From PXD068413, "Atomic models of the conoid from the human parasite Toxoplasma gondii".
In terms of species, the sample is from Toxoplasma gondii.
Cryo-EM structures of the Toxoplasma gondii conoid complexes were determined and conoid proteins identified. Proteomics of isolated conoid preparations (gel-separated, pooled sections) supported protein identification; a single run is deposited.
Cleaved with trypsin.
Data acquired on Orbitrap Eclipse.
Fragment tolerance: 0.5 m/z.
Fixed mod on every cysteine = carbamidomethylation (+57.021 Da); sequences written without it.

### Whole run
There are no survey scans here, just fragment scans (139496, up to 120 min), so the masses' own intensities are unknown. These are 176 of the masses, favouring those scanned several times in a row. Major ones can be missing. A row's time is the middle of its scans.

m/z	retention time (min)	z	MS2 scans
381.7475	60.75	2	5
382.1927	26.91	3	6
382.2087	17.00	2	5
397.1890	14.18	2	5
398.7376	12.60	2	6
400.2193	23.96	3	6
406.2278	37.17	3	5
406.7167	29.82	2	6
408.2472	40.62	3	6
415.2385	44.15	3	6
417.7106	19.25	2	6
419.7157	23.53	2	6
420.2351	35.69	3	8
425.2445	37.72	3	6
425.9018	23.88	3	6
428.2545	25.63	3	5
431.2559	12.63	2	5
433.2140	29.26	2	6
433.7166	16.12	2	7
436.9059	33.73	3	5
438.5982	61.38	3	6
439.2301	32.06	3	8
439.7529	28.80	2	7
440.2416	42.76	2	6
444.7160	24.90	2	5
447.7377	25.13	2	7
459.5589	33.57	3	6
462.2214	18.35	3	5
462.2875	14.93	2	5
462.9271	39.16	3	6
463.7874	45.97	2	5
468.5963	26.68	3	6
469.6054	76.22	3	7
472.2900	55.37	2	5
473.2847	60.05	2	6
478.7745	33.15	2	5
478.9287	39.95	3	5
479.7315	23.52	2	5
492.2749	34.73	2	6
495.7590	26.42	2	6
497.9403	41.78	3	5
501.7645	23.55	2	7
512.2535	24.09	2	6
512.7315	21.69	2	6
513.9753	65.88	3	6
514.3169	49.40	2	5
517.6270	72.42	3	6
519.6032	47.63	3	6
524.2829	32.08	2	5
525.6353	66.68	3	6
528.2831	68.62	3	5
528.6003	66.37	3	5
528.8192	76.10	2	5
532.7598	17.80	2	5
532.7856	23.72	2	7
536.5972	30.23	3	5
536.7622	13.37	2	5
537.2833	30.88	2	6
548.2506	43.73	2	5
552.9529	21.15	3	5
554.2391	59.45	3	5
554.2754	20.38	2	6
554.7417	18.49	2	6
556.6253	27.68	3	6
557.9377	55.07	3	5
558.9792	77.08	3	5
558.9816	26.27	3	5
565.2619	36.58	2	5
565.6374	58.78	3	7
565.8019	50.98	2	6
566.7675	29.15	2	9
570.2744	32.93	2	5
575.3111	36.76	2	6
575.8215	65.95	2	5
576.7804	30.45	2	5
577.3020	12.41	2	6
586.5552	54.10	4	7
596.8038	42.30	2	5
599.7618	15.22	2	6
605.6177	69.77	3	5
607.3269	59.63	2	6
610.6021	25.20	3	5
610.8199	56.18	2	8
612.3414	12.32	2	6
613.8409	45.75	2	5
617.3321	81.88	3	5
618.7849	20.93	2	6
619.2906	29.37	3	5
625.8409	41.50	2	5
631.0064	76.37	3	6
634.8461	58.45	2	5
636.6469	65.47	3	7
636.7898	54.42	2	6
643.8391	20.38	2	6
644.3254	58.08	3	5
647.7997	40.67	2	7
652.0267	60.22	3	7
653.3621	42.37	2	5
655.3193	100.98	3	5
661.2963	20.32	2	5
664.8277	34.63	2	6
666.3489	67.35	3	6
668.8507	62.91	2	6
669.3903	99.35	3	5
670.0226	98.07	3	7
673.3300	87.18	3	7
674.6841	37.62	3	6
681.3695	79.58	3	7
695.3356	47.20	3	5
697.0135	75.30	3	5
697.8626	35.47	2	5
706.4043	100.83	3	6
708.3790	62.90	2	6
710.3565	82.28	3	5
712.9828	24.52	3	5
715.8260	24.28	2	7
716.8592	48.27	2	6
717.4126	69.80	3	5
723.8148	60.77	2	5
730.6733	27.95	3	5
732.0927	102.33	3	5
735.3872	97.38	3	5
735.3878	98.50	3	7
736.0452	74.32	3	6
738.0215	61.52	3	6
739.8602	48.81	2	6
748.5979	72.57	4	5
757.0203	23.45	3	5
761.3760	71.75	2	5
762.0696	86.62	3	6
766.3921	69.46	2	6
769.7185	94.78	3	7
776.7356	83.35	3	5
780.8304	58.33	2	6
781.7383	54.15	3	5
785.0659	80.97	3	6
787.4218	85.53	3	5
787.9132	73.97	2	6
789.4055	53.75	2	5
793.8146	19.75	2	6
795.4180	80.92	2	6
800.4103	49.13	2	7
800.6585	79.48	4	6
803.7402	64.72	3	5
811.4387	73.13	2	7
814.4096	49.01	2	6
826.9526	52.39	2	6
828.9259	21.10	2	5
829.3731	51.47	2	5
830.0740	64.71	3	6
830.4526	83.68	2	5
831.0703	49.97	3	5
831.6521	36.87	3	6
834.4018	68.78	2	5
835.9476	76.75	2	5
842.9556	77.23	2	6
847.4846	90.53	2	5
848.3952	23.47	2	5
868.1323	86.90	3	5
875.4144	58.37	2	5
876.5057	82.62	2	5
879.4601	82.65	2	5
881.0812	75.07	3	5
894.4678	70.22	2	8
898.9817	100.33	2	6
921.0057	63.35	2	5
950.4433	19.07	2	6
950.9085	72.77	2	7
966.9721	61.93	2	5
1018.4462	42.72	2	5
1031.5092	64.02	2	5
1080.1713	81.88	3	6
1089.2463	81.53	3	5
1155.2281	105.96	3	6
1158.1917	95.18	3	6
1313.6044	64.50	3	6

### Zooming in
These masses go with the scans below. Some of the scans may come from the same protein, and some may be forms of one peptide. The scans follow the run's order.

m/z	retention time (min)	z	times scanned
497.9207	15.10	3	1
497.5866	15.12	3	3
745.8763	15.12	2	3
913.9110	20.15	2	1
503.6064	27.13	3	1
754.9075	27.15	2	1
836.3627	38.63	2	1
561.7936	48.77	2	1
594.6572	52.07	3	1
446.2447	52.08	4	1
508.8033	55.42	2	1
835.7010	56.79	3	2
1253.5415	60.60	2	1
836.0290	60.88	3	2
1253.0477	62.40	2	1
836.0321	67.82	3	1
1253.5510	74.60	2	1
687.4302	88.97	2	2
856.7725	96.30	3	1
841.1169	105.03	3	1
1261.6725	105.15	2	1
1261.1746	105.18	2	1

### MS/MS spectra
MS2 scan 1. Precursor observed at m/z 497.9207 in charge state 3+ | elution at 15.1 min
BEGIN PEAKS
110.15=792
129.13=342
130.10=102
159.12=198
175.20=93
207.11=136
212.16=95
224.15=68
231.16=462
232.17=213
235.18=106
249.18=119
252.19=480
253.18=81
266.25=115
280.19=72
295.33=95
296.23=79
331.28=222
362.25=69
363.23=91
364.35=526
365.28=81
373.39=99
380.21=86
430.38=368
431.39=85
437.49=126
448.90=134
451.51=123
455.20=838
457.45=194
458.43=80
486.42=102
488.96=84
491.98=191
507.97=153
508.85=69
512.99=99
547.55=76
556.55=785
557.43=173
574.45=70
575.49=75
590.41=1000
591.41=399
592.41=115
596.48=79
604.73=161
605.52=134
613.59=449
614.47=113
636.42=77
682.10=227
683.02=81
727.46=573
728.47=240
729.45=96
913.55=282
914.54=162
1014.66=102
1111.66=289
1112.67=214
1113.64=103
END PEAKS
Peak assignments:
175.20,y1+ +R
331.28,y3+ +VG
430.38,y4+ +V
590.41,y5+ +C
727.46,y6+ +H
364.35,y6++
913.55,y7+ +W
457.45,y7++
1014.66,y8+ +T
507.97,y8++
1111.66,y9+ +P
556.55,y9++
613.59,y10++ +N
682.10,y11++ +H
455.20,y11+++
266.25,b2+ +KH
380.21,b3+ +N
451.51,b7++
547.55,y9-H2O++
249.18,b2-NH3+
362.25,b3-H2O+
363.23,b3-NH3+
491.98,p-H2O+++
110.15,immonium H
159.12,immonium W
431.39,y4+ 13C
591.41,y5+ 13C
728.47,y6+ 13C
914.54,y7+ 13C
1112.67,y9+ 13C
Ranking:
* KHNPTWHCVVGR at M+1 - 99%

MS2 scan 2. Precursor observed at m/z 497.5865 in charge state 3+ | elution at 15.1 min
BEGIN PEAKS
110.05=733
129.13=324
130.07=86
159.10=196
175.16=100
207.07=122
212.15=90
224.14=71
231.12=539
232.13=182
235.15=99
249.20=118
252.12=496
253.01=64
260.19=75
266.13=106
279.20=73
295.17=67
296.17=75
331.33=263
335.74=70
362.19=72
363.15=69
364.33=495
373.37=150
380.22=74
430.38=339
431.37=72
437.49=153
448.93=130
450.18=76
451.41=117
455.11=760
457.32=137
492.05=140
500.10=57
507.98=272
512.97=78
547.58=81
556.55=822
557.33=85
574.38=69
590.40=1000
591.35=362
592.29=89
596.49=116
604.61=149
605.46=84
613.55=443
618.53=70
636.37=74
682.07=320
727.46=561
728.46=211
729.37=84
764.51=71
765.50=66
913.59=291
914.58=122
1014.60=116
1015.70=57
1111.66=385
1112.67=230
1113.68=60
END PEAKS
Peak assignments:
175.16,y1+ +R
331.33,y3+ +VG
430.38,y4+ +V
590.40,y5+ +C
727.46,y6+ +H
364.33,y6++
913.59,y7+ +W
457.32,y7++
1014.60,y8+ +T
507.98,y8++
1111.66,y9+ +P
556.55,y9++
613.55,y10++ +N
682.07,y11++ +H
455.11,y11+++
266.13,b2+ +KH
380.22,b3+ +N
764.51,b6+ +PTW
451.41,b7++ +H
547.58,y9-H2O++
604.61,y10-H2O++
249.20,b2-NH3+
362.19,b3-H2O+
492.05,p-H2O+++
110.05,immonium H
159.10,immonium W
431.37,y4+ 13C
591.35,y5+ 13C
728.46,y6+ 13C
914.58,y7+ 13C
1015.70,y8+ 13C
1112.67,y9+ 13C
Ranking:
* KHNPTWHCVVGR - 99%

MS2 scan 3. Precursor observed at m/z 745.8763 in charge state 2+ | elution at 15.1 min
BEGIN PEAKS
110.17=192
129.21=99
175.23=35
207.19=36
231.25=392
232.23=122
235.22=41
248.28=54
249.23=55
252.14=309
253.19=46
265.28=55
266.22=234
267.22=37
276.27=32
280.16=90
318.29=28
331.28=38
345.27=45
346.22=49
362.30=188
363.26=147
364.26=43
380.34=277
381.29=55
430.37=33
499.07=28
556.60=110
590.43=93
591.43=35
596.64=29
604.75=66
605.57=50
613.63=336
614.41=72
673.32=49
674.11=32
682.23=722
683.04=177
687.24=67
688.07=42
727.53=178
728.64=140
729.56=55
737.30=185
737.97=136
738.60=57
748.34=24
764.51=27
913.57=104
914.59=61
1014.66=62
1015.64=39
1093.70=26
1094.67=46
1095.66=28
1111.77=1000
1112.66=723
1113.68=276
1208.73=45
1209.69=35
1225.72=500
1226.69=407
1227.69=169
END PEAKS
Same neutral mass as scan 2, at another charge and at about the same time. Shared peaks include that scan's y5+, y6+, y7+, y8+, y9+, y9++, y10++ and y11++.
Peak assignments:
175.23,y1+ +R
232.23,y2+ +G
331.28,y3+ +V
430.37,y4+ +V
590.43,y5+ +C
727.53,y6+ +H
913.57,y7+ +W
1014.66,y8+ +T
1111.77,y9+ +P
556.60,y9++
1225.72,y10+ +N
613.63,y10++
682.23,y11++ +H
266.22,b2+ +KH
380.34,b3+ +N
764.51,b6+ +PTW
1093.70,y9-H2O+
1094.67,y9-NH3+
1208.73,y10-NH3+
248.28,b2-H2O+
249.23,b2-NH3+
362.30,b3-H2O+
737.30,p-H2O++
110.17,immonium H
381.29,b3+ 13C
591.43,y5+ 13C
914.59,y7+ 13C
1015.64,y8+ 13C
1095.66,y9-NH3+ 13C
1112.66,y9+ 13C
1209.69,y10-NH3+ 13C
1226.69,y10+ 13C
Ranking:
* KHNPTWHCVVGR - 99%

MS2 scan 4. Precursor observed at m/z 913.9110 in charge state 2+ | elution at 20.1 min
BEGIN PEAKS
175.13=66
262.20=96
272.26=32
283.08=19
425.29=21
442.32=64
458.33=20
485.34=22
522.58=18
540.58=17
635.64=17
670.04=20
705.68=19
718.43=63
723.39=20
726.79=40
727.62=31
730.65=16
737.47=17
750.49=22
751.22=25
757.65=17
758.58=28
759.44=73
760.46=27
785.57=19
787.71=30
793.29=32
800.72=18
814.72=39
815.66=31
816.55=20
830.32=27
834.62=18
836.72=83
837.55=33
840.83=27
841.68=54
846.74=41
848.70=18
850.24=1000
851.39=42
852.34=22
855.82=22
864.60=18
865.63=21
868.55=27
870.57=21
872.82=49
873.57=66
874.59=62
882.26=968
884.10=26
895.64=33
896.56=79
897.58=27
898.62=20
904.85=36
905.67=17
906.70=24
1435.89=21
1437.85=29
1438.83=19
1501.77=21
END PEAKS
Peak assignments: none
Ranking: unknown

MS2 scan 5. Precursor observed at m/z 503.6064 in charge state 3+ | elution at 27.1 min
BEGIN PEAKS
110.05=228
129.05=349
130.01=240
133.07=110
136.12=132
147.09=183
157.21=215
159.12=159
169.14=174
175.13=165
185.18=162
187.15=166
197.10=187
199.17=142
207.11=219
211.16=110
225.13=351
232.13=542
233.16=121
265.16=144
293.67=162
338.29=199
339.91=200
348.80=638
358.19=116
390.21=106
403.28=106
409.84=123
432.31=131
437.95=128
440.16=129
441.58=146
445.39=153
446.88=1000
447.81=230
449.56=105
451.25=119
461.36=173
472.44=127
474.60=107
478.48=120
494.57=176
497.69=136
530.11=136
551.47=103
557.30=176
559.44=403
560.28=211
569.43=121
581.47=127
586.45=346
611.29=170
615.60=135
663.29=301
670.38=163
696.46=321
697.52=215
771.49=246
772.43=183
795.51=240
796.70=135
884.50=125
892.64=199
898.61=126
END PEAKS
Peak assignments:
147.09,y1+ +K
390.21,y3+ +GW
586.45,y5+ +PV
898.61,y8+ +PSK
530.11,y9++ +C
225.13,b2+ +SH
338.29,b3+ +I
611.29,b5+ +LC
795.51,b7+ +PS
569.43,y5-NH3+
497.69,p-H2O+++
110.05,immonium H
159.12,immonium W
796.70,b7+ 13C
Ranking:
* SHILCPSKPVGWK - 99%

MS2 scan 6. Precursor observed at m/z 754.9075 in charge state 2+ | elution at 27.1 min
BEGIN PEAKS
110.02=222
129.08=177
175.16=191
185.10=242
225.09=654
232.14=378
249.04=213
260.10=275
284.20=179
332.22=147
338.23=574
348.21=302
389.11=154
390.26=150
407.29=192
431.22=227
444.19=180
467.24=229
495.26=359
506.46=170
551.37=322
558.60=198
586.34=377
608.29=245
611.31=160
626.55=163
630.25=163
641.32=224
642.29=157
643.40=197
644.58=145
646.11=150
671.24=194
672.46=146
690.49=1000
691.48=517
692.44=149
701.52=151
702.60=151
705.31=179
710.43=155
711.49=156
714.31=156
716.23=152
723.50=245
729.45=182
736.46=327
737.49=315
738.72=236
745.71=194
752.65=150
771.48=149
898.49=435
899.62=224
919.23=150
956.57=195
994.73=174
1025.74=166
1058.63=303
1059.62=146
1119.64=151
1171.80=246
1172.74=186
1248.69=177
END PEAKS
The same neutral mass as scan 5, in a different charge state and at about the same time. Shared peaks include scan 5's b2+, b3+, b5+, y3+, y5+ and y8+.
Peak assignments:
390.26,y3+ +GWK
586.34,y5+ +PV
714.31,y6+ +K
898.49,y8+ +PS
1058.63,y9+ +C
711.49,y12++ +HIL
225.09,b2+ +SH
338.23,b3+ +I
611.31,b5+ +LC
1119.64,b10+
129.08,y1-H2O+
110.02,immonium H
899.62,y8+ 13C
1059.62,y9+ 13C
Ranking:
* SHILCPSKPVGWK - 99%

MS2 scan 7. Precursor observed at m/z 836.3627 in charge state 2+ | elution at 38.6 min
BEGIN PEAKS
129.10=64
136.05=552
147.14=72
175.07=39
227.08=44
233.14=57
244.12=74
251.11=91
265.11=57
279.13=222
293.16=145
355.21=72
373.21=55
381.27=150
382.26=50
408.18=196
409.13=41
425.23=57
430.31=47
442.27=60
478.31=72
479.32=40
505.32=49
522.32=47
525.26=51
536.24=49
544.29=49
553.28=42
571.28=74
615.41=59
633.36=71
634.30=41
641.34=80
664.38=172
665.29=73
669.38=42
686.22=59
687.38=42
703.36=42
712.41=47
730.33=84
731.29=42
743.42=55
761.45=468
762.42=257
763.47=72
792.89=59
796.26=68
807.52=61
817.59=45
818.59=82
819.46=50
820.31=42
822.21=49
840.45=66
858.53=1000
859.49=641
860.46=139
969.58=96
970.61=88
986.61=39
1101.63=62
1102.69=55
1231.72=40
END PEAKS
Peak assignments:
147.14,y1+ +K
381.27,y3+ +YA
664.38,y6+ +PGE
761.45,y7+ +P
858.53,y8+ +P
986.61,y9+ +Q
1101.63,y10+ +D
279.13,b2+ +YD
442.27,b3+ +Y
571.28,b4+ +E
686.22,b5+ +D
129.10,y1-H2O+
743.42,y7-H2O+
840.45,y8-H2O+
969.58,y9-NH3+
553.28,b4-H2O+
796.26,b6-H2O+
251.11,a2+
382.26,y3+ 13C
665.29,y6+ 13C
762.42,y7+ 13C
859.49,y8+ 13C
1102.69,y10+ 13C
Ranking:
* YDYEDQPPPGEYAK - 99%

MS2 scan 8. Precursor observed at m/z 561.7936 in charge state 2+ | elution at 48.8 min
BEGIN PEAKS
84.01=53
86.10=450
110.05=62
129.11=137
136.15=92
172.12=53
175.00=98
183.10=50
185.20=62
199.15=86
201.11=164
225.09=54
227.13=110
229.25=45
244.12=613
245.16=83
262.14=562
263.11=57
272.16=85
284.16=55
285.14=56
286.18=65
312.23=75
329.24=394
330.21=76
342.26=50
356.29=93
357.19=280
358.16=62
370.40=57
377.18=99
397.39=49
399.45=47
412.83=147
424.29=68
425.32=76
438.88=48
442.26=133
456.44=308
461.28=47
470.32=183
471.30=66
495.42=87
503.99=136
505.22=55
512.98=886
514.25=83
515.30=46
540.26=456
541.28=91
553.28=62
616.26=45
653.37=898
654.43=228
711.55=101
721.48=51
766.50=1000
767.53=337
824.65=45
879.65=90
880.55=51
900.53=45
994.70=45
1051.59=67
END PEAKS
Peak assignments:
175.00,y1+ +R
262.14,y2+ +S
377.18,y3+ +D
540.26,y4+ +Y
653.37,y5+ +I
766.50,y6+ +L
879.65,y7+ +I
1051.59,y9+ +GD
129.11,b2+ +AG
244.12,b3+ +D
357.19,b4+ +I
470.32,b5+ +L
227.13,b3-NH3+
329.24,a4+
442.26,a5+
86.10,immonium L/I
136.15,immonium Y
358.16,b4+ 13C
471.30,b5+ 13C
541.28,y4+ 13C
654.43,y5+ 13C
767.53,y6+ 13C
880.55,y7+ 13C
Ranking:
* AGDILIYDSR - 99%

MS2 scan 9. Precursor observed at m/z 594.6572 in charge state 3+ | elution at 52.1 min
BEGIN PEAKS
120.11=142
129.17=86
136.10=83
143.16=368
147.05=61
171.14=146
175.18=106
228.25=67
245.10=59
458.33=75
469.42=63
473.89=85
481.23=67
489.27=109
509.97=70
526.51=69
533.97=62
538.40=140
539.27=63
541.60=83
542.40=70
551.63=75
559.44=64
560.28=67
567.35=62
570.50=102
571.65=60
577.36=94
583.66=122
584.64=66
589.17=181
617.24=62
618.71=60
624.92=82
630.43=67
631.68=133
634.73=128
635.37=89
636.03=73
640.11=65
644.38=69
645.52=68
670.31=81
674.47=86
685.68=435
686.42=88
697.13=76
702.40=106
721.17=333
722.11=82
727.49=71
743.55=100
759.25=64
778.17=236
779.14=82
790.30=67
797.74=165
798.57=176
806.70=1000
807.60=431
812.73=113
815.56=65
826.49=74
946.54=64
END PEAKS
Peak assignments:
175.18,y1+ +R
702.40,y6+
634.73,y10++
685.68,y11++ +T
721.17,y12++ +A
778.17,y13++ +N
806.70,y14++ +G
171.14,b2+ +GL
228.25,b3+ +G
489.27,y4-NH3+
686.42,b13-H2O++
143.16,a2+
120.11,immonium F
Ranking:
* GLGNATWHSRPVLAFR - 99%

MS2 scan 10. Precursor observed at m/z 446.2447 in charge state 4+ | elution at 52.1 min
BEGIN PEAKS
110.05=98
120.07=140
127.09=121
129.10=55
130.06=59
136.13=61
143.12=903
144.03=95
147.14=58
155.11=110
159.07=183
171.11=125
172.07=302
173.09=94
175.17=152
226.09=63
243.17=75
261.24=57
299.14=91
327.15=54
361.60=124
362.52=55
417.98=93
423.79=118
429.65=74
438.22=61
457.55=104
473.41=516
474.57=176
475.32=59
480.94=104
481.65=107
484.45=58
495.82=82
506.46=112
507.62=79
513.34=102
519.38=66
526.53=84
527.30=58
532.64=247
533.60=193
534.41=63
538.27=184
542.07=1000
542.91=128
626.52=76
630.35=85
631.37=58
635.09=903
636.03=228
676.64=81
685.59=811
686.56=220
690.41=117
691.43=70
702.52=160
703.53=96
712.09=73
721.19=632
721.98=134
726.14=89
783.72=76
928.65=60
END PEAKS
Same neutral mass as scan 9, in a different charge state and at about the same time. Shared peaks include that scan's b2+, y1+, y6+, y10++, y11++ and y12++.
Peak assignments:
175.17,y1+ +R
506.46,y4+ +LAF
702.52,y6+ +PV
473.41,y8++ +SR
542.07,y9++ +H
635.09,y10++ +W
423.79,y10+++
685.59,y11++ +T
457.55,y11+++
721.19,y12++ +A
538.27,y14+++ +GN
171.11,b2+ +GL
928.65,y8-NH3+
712.09,y12-H2O++
143.12,a2+
110.05,immonium H
120.07,immonium F
159.07,immonium W
Ranking:
* GLGNATWHSRPVLAFR - 99%

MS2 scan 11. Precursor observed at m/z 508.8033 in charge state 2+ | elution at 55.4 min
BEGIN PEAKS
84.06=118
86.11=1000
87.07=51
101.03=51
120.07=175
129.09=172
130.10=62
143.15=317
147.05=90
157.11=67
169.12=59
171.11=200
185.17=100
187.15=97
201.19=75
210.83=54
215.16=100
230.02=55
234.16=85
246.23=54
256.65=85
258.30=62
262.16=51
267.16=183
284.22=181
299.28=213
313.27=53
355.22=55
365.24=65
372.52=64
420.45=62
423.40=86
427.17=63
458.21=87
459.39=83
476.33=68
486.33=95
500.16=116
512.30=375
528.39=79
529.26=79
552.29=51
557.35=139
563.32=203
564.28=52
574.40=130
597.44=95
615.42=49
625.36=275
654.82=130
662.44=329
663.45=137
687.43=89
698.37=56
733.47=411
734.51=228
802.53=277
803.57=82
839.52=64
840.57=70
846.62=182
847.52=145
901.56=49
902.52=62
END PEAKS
Peak assignments:
147.05,y1+ +K
234.16,y2+ +S
476.33,y4+ +EL
563.32,y5+ +S
662.44,y6+ +V
733.47,y7+ +A
846.62,y8+ +L
171.11,b2+ +GL
284.22,b3+ +L
355.22,b4+ +A
129.09,y1-H2O+
458.21,y4-H2O+
143.15,a2+
500.16,p-H2O++
86.11,immonium L/I
564.28,y5+ 13C
663.45,y6+ 13C
734.51,y7+ 13C
Ranking:
* GLLAVSELSK - 99%

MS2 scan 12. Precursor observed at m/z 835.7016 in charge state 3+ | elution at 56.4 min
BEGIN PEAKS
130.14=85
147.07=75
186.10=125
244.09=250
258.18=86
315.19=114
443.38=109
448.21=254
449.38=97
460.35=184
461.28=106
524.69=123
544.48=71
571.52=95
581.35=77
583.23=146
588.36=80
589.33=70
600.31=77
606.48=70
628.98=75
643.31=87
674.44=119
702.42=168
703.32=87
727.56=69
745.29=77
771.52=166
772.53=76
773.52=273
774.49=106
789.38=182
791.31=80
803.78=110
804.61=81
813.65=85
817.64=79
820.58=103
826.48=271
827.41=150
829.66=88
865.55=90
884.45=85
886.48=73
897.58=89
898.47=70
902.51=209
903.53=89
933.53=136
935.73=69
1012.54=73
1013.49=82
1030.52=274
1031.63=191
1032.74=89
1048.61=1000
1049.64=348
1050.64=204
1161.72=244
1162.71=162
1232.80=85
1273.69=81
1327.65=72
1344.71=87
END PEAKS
Peak assignments:
147.07,y1+ +K
460.35,y4+ +ALE
588.36,y5+ +Q
702.42,y6+ +N
773.52,y7+ +A
933.53,y8+ +C
1048.61,y9+ +D
1161.72,y10+ +I
581.35,y10++
1232.80,y11+ +A
186.10,b2+ +NA
448.21,b4+ +DM(+15.99)
789.38,b7+ +PED
1030.52,b9+ +LQ
1273.69,b11+ +QD
1344.71,b12+ +A
130.14,y1-NH3+
443.38,y4-NH3+
884.45,b8-H2O+
1012.54,b9-H2O+
1013.49,b9-NH3+
1327.65,b12-NH3+
674.44,b6+ or y12++
902.51,b8+ or b16++
449.38,b4+ 13C
703.32,y6+ 13C
774.49,y7+ 13C
1031.63,b9+ 13C
1049.64,y9+ 13C
1162.71,y10+ 13C
Ranking:
* NADM(+15.99)PEDLQQDAIDCANQALEK - 99%

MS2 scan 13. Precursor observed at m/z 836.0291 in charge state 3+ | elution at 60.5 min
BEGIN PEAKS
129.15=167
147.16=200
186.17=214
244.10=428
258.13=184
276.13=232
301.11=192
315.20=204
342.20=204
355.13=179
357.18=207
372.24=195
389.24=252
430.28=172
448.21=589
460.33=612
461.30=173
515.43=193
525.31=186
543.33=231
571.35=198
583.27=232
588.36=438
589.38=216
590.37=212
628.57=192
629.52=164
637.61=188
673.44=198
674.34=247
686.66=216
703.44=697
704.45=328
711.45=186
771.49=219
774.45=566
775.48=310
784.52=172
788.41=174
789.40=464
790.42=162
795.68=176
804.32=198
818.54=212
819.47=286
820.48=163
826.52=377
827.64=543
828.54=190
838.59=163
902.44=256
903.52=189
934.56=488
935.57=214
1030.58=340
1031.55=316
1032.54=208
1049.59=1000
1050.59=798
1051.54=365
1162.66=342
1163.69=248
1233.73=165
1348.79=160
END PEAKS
Relative to scan 12, this peptide measures about 0.98 Da heavier. Shared peaks include that scan's b2+, b4+, b7+, y1+, y4+ and y5+.
Peak assignments:
147.16,y1+ +K
276.13,y2+ +E
389.24,y3+ +L
460.33,y4+ +A
588.36,y5+ +Q
703.44,y6+ +N(+0.98)
774.45,y7+ +A
934.56,y8+ +C
1049.59,y9+ +D
525.31,y9++
1162.66,y10+ +I
1233.73,y11+ +A
1348.79,y12+ +D
186.17,b2+ +NA
301.11,b3+ +D
448.21,b4+ +M(+15.99)
674.34,b6+ +PE
789.40,b7+ +D
902.44,b8+ +L
637.61,b11++ +QQD
129.15,y1-H2O+
571.35,y5-NH3+
430.28,b4-H2O+
628.57,b11-H2O++
461.30,y4+ 13C
589.38,y5+ 13C
704.45,y6+ 13C
775.48,y7+ 13C
790.42,b7+ 13C
903.52,b8+ 13C
935.57,y8+ 13C
1050.59,y9+ 13C
1163.69,y10+ 13C
Ranking:
* NADM(+15.99)PEDLQQDAIDCAN(+0.98)QALEK - 80%
* NADM(+15.99)PEDLQQDAIDCANQ(+0.98)ALEK - 15%
The fragments leave the site open.

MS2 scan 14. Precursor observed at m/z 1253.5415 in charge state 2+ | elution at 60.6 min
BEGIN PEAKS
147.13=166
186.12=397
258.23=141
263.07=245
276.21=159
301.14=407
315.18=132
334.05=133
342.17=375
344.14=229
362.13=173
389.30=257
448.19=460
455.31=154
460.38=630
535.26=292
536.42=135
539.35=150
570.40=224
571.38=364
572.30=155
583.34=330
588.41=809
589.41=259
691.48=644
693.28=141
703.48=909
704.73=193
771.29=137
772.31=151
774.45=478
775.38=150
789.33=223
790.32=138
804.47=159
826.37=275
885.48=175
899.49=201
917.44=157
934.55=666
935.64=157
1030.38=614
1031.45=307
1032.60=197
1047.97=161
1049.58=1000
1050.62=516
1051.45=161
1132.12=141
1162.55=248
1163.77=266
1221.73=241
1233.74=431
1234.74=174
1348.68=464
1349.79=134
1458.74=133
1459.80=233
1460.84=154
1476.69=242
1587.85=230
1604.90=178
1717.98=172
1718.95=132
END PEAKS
Relative to scan 12, the neutral mass is about 0.99 Da heavier. The peaks in common include that scan's b2+, b4+, b7+, b9+, y1+, y4+ and y5+.
Peak assignments:
147.13,y1+ +K
276.21,y2+ +E
389.30,y3+ +L
460.38,y4+ +A
588.41,y5+ +Q
703.48,y6+ +N(+0.98)
774.45,y7+ +A
934.55,y8+ +C
1049.58,y9+ +D
1162.55,y10+ +I
1233.74,y11+ +A
1348.68,y12+ +D
1476.69,y13+ +Q
1604.90,y14+ +Q
1717.98,y15+ +L
186.12,b2+ +NA
301.14,b3+ +D
448.19,b4+ +M(+15.99)
789.33,b7+ +PED
1030.38,b9+ +LQ
258.23,y2-H2O+
570.40,y5-H2O+
571.38,y5-NH3+
1458.74,y13-H2O+
1459.80,y13-NH3+
1587.85,y14-NH3+
771.29,b7-H2O+
772.31,b7-NH3+
885.48,b8-NH3+
572.30,y5-NH3+ 13C
589.41,y5+ 13C
775.38,y7+ 13C
790.32,b7+ 13C
935.64,y8+ 13C
1031.45,b9+ 13C
1050.62,y9+ 13C
1234.74,y11+ 13C
1349.79,y12+ 13C
1460.84,y13-NH3+ 13C
1718.95,y15+ 13C
Ranking:
* NADM(+15.99)PEDLQQDAIDCAN(+0.98)QALEK - 90%
* NADM(+15.99)PEDLQQDAIDCANQ(+0.98)ALEK - 10%
The fragments leave the site open.

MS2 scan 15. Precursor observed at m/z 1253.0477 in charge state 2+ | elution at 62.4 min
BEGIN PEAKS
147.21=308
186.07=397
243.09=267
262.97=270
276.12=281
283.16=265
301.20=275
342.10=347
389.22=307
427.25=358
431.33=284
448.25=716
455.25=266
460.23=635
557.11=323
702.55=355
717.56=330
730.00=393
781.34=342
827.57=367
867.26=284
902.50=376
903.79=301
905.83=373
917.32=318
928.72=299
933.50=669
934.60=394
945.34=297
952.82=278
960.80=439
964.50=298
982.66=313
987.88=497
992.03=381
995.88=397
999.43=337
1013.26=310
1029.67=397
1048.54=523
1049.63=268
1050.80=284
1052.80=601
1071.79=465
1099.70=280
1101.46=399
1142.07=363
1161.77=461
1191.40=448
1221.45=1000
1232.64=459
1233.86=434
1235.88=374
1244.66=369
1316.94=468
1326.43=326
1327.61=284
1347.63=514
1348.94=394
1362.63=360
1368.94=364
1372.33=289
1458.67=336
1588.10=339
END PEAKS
The same neutral mass as scan 12, at another charge, but 6 min later. Shared peaks include scan 12's b4+, y1+, y4+, y6+, y8+, y9+, y10+ and y11+.
Peak assignments:
147.21,y1+ +K
276.12,y2+ +E
389.22,y3+ +L
460.23,y4+ +A
702.55,y6+ +NQ
933.50,y8+ +CA
1048.54,y9+ +D
1161.77,y10+ +I
1232.64,y11+ +A
1347.63,y12+ +D
1029.67,y18++
186.07,b2+ +NA
301.20,b3+ +D
448.25,b4+ +M(+15.99)
902.50,b8+
283.16,b3-H2O+
431.33,b4-NH3+
934.60,y8+ 13C
1049.63,y9+ 13C
Ranking:
* NADM(+15.99)PEDLQQDAIDCANQALEK - 99%

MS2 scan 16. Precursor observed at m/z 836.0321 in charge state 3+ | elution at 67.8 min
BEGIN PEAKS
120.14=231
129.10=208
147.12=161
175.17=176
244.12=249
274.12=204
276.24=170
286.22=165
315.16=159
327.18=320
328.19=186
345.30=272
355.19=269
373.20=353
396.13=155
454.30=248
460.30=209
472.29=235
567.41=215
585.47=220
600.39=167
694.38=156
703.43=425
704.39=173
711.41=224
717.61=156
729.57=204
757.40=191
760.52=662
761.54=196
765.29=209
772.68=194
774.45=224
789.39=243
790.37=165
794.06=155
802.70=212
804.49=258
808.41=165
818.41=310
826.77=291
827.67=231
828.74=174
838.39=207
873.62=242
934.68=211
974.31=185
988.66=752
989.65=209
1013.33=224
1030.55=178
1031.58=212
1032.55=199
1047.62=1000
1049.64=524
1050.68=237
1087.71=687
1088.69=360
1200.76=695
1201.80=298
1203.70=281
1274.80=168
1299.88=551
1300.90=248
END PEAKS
The same neutral mass as scan 14, at another charge, but 7 min later. The peaks in common include scan 14's b9+, y1+, y2+, y4+, y6+, y7+, y8+ and y9+.
Peak assignments:
147.12,y1+ +K
276.24,y2+ +E
460.30,y4+ +AL
703.43,y6+ +N(+0.98)Q
774.45,y7+ +A
934.68,y8+ +C
1049.64,y9+ +D
789.39,b7+
1030.55,b9+ +LQ
729.57,b13++
129.10,y1-H2O+
757.40,y7-NH3+
1031.58,y9-H2O+
794.06,y14-H2O++
704.39,y6+ 13C
1050.68,y9+ 13C
Ranking:
* NADM(+15.99)PEDLQQDAIDCAN(+0.98)QALEK - 60%
* NADM(+15.99)PEDLQQDAIDCANQ(+0.98)ALEK - 25%
The fragments leave the site open.

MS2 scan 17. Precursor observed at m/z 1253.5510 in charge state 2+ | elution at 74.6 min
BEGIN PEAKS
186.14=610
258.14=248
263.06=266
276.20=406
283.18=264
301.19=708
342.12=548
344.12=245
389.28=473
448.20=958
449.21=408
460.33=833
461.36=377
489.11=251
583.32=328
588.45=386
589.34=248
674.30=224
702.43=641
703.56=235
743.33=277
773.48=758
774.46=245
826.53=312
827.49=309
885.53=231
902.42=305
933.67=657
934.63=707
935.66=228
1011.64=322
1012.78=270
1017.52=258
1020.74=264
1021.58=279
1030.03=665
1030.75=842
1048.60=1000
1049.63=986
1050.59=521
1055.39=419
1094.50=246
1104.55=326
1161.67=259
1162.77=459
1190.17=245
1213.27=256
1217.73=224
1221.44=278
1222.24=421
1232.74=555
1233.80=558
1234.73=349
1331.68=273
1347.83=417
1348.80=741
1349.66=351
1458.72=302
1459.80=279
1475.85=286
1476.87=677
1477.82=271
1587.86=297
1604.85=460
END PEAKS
Peak assignments:
276.20,y2+ +EK
389.28,y3+ +L
460.33,y4+ +A
588.45,y5+ +Q
702.43,y6+ +N
773.48,y7+ +A
933.67,y8+ +C
1048.60,y9+ +D
1161.67,y10+ +I
1232.74,y11+ +A
1347.83,y12+ +D
1475.85,y13+ +Q
186.14,b2+ +NA
301.19,b3+ +D
448.20,b4+ +M(+15.99)
674.30,b6+ +PE
902.42,b8+ +DL
258.14,y2-H2O+
1020.74,y18-H2O++
283.18,b3-H2O+
885.53,b8-NH3+
703.56,y6+ 13C
774.46,y7+ 13C
Ranking:
* NADM(+15.99)PEDLQQDAIDCANQALEK at M+1 - 80%
* NADM(+15.99)PEDLQQDAIDCAN(+0.98)QALEK - 10%
The 1 Da shift has two readings: isotope or deamidation.

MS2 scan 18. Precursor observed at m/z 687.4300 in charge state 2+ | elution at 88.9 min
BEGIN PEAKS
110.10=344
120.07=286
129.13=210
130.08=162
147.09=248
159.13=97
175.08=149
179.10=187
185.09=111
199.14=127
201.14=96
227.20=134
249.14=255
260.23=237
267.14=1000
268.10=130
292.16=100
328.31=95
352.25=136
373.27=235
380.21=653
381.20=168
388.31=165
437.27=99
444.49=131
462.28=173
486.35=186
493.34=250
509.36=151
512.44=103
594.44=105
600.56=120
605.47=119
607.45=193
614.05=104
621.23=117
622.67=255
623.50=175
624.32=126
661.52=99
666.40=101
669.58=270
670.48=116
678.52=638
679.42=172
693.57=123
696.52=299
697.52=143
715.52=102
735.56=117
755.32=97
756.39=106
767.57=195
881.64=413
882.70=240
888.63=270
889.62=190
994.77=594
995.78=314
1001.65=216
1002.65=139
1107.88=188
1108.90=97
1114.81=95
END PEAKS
Peak assignments:
147.09,y1+ +K
260.23,y2+ +L
373.27,y3+ +L
486.35,y4+ +I
696.52,y6+ +PI
767.57,y7+ +A
881.64,y8+ +N
994.77,y9+ +L
1107.88,y10+ +L
130.08,b1+ +(+42.01)-S
267.14,b2+ +H
380.21,b3+ +L
493.34,b4+ +L
607.45,b5+ +N
888.63,b8+ +API
1001.65,b9+ +I
1114.81,b10+ +L
129.13,y1-H2O+
249.14,b2-H2O+
352.25,a3+
678.52,p-H2O++
110.10,immonium H
381.20,b3+ 13C
697.52,y6+ 13C
882.70,y8+ 13C
889.62,b8+ 13C
995.78,y9+ 13C
1002.65,b9+ 13C
1108.90,y10+ 13C
Ranking:
* (+42.01)-SHLLNAPIILLK - 99%

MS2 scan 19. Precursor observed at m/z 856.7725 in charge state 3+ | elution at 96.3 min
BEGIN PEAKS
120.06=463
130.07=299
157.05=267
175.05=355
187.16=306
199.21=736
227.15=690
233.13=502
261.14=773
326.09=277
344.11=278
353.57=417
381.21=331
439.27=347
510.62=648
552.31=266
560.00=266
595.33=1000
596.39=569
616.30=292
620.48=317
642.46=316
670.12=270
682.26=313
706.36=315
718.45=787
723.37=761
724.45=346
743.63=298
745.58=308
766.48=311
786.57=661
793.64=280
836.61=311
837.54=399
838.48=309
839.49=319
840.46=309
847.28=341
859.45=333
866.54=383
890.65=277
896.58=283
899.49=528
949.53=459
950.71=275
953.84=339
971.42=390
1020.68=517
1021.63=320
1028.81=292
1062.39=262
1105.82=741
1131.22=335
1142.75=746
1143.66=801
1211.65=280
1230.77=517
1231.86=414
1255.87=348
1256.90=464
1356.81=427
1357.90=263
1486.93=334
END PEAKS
Peak assignments:
175.05,y1+ +R
595.33,y4+ +PWH
723.37,y5+ +Q
836.61,y6+ +I
949.53,y7+ +I
1020.68,y8+ +A
1230.77,y10+ +PL
766.48,y13++ +DAD
866.54,y15++ +TV
261.14,b2+ +LF
837.54,b7+
718.45,b13++
233.13,a2+
157.05,y1-H2O+ or y2++
670.12,b12++ or y17+++
120.06,immonium F
724.45,y5+ 13C
950.71,y7+ 13C
1021.63,y8+ 13C
1231.86,y10+ 13C
Ranking:
* LFVSDM(+15.99)QTVDADPLAIIQPWHR - 99%

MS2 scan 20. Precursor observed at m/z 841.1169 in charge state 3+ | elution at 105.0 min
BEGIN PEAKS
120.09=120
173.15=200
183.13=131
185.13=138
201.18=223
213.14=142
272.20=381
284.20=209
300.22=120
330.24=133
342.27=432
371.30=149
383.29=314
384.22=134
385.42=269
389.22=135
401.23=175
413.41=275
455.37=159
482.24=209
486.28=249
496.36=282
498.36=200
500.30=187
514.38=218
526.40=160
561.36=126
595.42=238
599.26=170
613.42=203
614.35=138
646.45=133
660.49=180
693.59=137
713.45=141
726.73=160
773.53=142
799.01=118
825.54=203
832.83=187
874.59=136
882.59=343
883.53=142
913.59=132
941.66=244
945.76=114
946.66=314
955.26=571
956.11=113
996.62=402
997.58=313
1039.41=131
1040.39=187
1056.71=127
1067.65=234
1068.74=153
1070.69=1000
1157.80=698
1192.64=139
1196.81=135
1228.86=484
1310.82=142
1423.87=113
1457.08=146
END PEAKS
Peak assignments:
272.20,y2+ +PR
385.42,y3+ +L
498.36,y4+ +L
825.54,y7+ +PTE
413.41,y7++
882.59,y8+ +G
996.62,y9+ +N
1067.65,y10+ +A
1196.81,y11+ +E
599.26,y11++
1310.82,y12+ +N
1423.87,y13+ +L
955.26,y17++
201.18,b2+ +SL
401.23,b4+ +TV
514.38,b5+ +L
613.42,b6+ +V
183.13,b2-H2O+
284.20,b3-H2O+
383.29,b4-H2O+
496.36,b5-H2O+
595.42,b6-H2O+
173.15,a2+
1070.69,a10+
883.53,y8+ 13C
997.58,y9+ 13C
1068.74,y10+ 13C
Ranking:
* SLTVLVPLCDLNEANGPTELLPR - 99%

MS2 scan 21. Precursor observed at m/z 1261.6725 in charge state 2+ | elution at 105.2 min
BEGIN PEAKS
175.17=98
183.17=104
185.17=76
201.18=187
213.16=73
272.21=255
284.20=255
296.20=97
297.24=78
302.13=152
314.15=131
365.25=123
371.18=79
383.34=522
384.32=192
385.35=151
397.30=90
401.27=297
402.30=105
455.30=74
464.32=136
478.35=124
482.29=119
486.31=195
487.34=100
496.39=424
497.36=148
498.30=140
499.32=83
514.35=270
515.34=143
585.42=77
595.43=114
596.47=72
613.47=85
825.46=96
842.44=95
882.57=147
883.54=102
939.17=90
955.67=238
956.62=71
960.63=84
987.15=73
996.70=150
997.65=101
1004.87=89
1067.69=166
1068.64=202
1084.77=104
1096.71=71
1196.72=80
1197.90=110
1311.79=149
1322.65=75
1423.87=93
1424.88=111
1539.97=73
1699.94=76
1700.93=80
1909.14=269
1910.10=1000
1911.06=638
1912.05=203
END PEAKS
Against scan 20, this peptide measures about 1.00 Da heavier. Recurring here: scan 20's b2+, b4+, b5+, b6+, y2+, y3+, y7+ and y8+.
Peak assignments:
175.17,y1+ +R
272.21,y2+ +P
385.35,y3+ +L
825.46,y7+
882.57,y8+ +G
1068.64,y10+ +AN(+0.98)
1311.79,y12+ +NE
1424.88,y13+ +L
1539.97,y14+ +D
1699.94,y15+ +C
1910.10,y17+ +PL
201.18,b2+ +SL
302.13,b3+ +T
401.27,b4+ +V
514.35,b5+ +L
613.47,b6+ +V
183.17,b2-H2O+
284.20,b3-H2O+
383.34,b4-H2O+
496.39,b5-H2O+
595.43,b6-H2O+
486.31,a5+
585.42,a6+
955.67,y17++ or a9+
384.32,b4-H2O+ 13C
402.30,b4+ 13C
497.36,b5-H2O+ 13C
883.54,y8+ 13C
1700.93,y15+ 13C
1911.06,y17+ 13C
Ranking:
* SLTVLVPLCDLNEAN(+0.98)GPTELLPR - 65%
* SLTVLVPLCDLN(+0.98)EANGPTELLPR - 20%

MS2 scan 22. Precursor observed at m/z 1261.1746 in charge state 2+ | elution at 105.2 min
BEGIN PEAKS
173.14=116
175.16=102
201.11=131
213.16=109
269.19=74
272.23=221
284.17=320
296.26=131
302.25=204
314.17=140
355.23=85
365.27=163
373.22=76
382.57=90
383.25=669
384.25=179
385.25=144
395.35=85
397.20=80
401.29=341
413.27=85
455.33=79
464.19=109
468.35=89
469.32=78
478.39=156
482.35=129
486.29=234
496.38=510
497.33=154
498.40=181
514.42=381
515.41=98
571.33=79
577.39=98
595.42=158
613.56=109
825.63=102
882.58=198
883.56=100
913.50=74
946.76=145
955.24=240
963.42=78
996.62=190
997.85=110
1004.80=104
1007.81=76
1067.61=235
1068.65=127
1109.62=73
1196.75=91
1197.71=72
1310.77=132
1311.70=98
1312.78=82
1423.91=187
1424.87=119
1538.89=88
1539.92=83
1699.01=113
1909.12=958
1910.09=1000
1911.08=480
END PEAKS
The same neutral mass as scan 20, at another charge and at about the same time. Recurring here: that scan's y7+, y8+, y9+, y10+, y11+, y12+, y13+ and y17++.
Peak assignments:
175.16,y1+ +R
272.23,y2+ +P
498.40,y4+ +LL
825.63,y7+ +PTE
882.58,y8+ +G
996.62,y9+ +N
1067.61,y10+ +A
1196.75,y11+ +E
1310.77,y12+ +N
1423.91,y13+ +L
1538.89,y14+ +D
1699.01,y15+ +C
1909.12,y17+ +PL
955.24,y17++
1004.80,y18++ +V
201.11,b2+ +SL
302.25,b3+ +T
401.29,b4+ +V
514.42,b5+ +L
613.56,b6+ +V
284.17,b3-H2O+
383.25,b4-H2O+
496.38,b5-H2O+
595.42,b6-H2O+
173.14,a2+
373.22,a4+
384.25,b4-H2O+ 13C
497.33,b5-H2O+ 13C
515.41,b5+ 13C
883.56,y8+ 13C
1068.65,y10+ 13C
1197.71,y11+ 13C
1311.70,y12+ 13C
1424.87,y13+ 13C
1539.92,y14+ 13C
1910.09,y17+ 13C
Ranking:
* SLTVLVPLCDLNEANGPTELLPR - 99%

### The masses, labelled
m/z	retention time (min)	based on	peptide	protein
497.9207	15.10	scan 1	KHNPTWHCVVGR at M+1	Dynein light chain (A0A125YL67)
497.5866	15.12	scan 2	KHNPTWHCVVGR	Dynein light chain (A0A125YL67)
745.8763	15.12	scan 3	KHNPTWHCVVGR	Dynein light chain (A0A125YL67)
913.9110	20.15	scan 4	unknown	-
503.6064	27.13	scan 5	SHILCPSKPVGWK	Phytanoyl-CoA dioxygenase (PhyH) superfamily protein (S8EXT4)
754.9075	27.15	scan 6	SHILCPSKPVGWK	Phytanoyl-CoA dioxygenase (PhyH) superfamily protein (S8EXT4)
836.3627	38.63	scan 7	YDYEDQPPPGEYAK	Phytanoyl-CoA dioxygenase (PhyH) superfamily protein (S8EXT4)
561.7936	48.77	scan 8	AGDILIYDSR	Phytanoyl-CoA dioxygenase (PhyH) superfamily protein (S8EXT4)
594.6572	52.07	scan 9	GLGNATWHSRPVLAFR	Phytanoyl-CoA dioxygenase (PhyH) superfamily protein (S8EXT4)
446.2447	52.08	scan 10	GLGNATWHSRPVLAFR	Phytanoyl-CoA dioxygenase (PhyH) superfamily protein (S8EXT4)
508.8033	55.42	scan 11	GLLAVSELSK	Phytanoyl-CoA dioxygenase (PhyH) superfamily protein (S8EXT4)
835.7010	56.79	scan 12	NADM(+15.99)PEDLQQDAIDCANQALEK	Dynein light chain (A0A125YL67)
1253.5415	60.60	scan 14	NADM(+15.99)PEDLQQDAIDCAN(+0.98)QALEK (site uncertain)	Dynein light chain (A0A125YL67)
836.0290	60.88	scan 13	NADM(+15.99)PEDLQQDAIDCAN(+0.98)QALEK (site uncertain)	Dynein light chain (A0A125YL67)
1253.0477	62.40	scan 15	NADM(+15.99)PEDLQQDAIDCANQALEK	Dynein light chain (A0A125YL67)
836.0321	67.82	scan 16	NADM(+15.99)PEDLQQDAIDCAN(+0.98)QALEK (site uncertain)	Dynein light chain (A0A125YL67)
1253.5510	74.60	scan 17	NADM(+15.99)PEDLQQDAIDCANQALEK at M+1 (uncertain)	Dynein light chain (A0A125YL67)
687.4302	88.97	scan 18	(+42.01)-SHLLNAPIILLK	T-complex protein 1 subunit eta (S8FBF9)
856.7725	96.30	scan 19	LFVSDM(+15.99)QTVDADPLAIIQPWHR	Phytanoyl-CoA dioxygenase (PhyH) superfamily protein (S8EXT4)
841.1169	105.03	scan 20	SLTVLVPLCDLNEANGPTELLPR	Phytanoyl-CoA dioxygenase (PhyH) superfamily protein (S8EXT4)
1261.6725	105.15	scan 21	SLTVLVPLCDLNEAN(+0.98)GPTELLPR (uncertain)	Phytanoyl-CoA dioxygenase (PhyH) superfamily protein (S8EXT4)
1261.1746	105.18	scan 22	SLTVLVPLCDLNEANGPTELLPR	Phytanoyl-CoA dioxygenase (PhyH) superfamily protein (S8EXT4)

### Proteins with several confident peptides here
- Scans 1, 2, 3, 12, 13, 14, 15, 16 and 17: 2 peptides of Dynein light chain (TGME49_223000, A0A125YL67). These scans cover residues 59-80 and 98-109 of its 138 residues.
- Scans 5, 6, 7, 8, 9, 10, 11, 19, 20, 21 and 22: 7 peptides of Phytanoyl-CoA dioxygenase (PhyH) superfamily protein (TGME49_313970, S8EXT4). These scans cover residues 725-734, 736-757, 763-798, 825-834 and 839-868 of its 892 residues.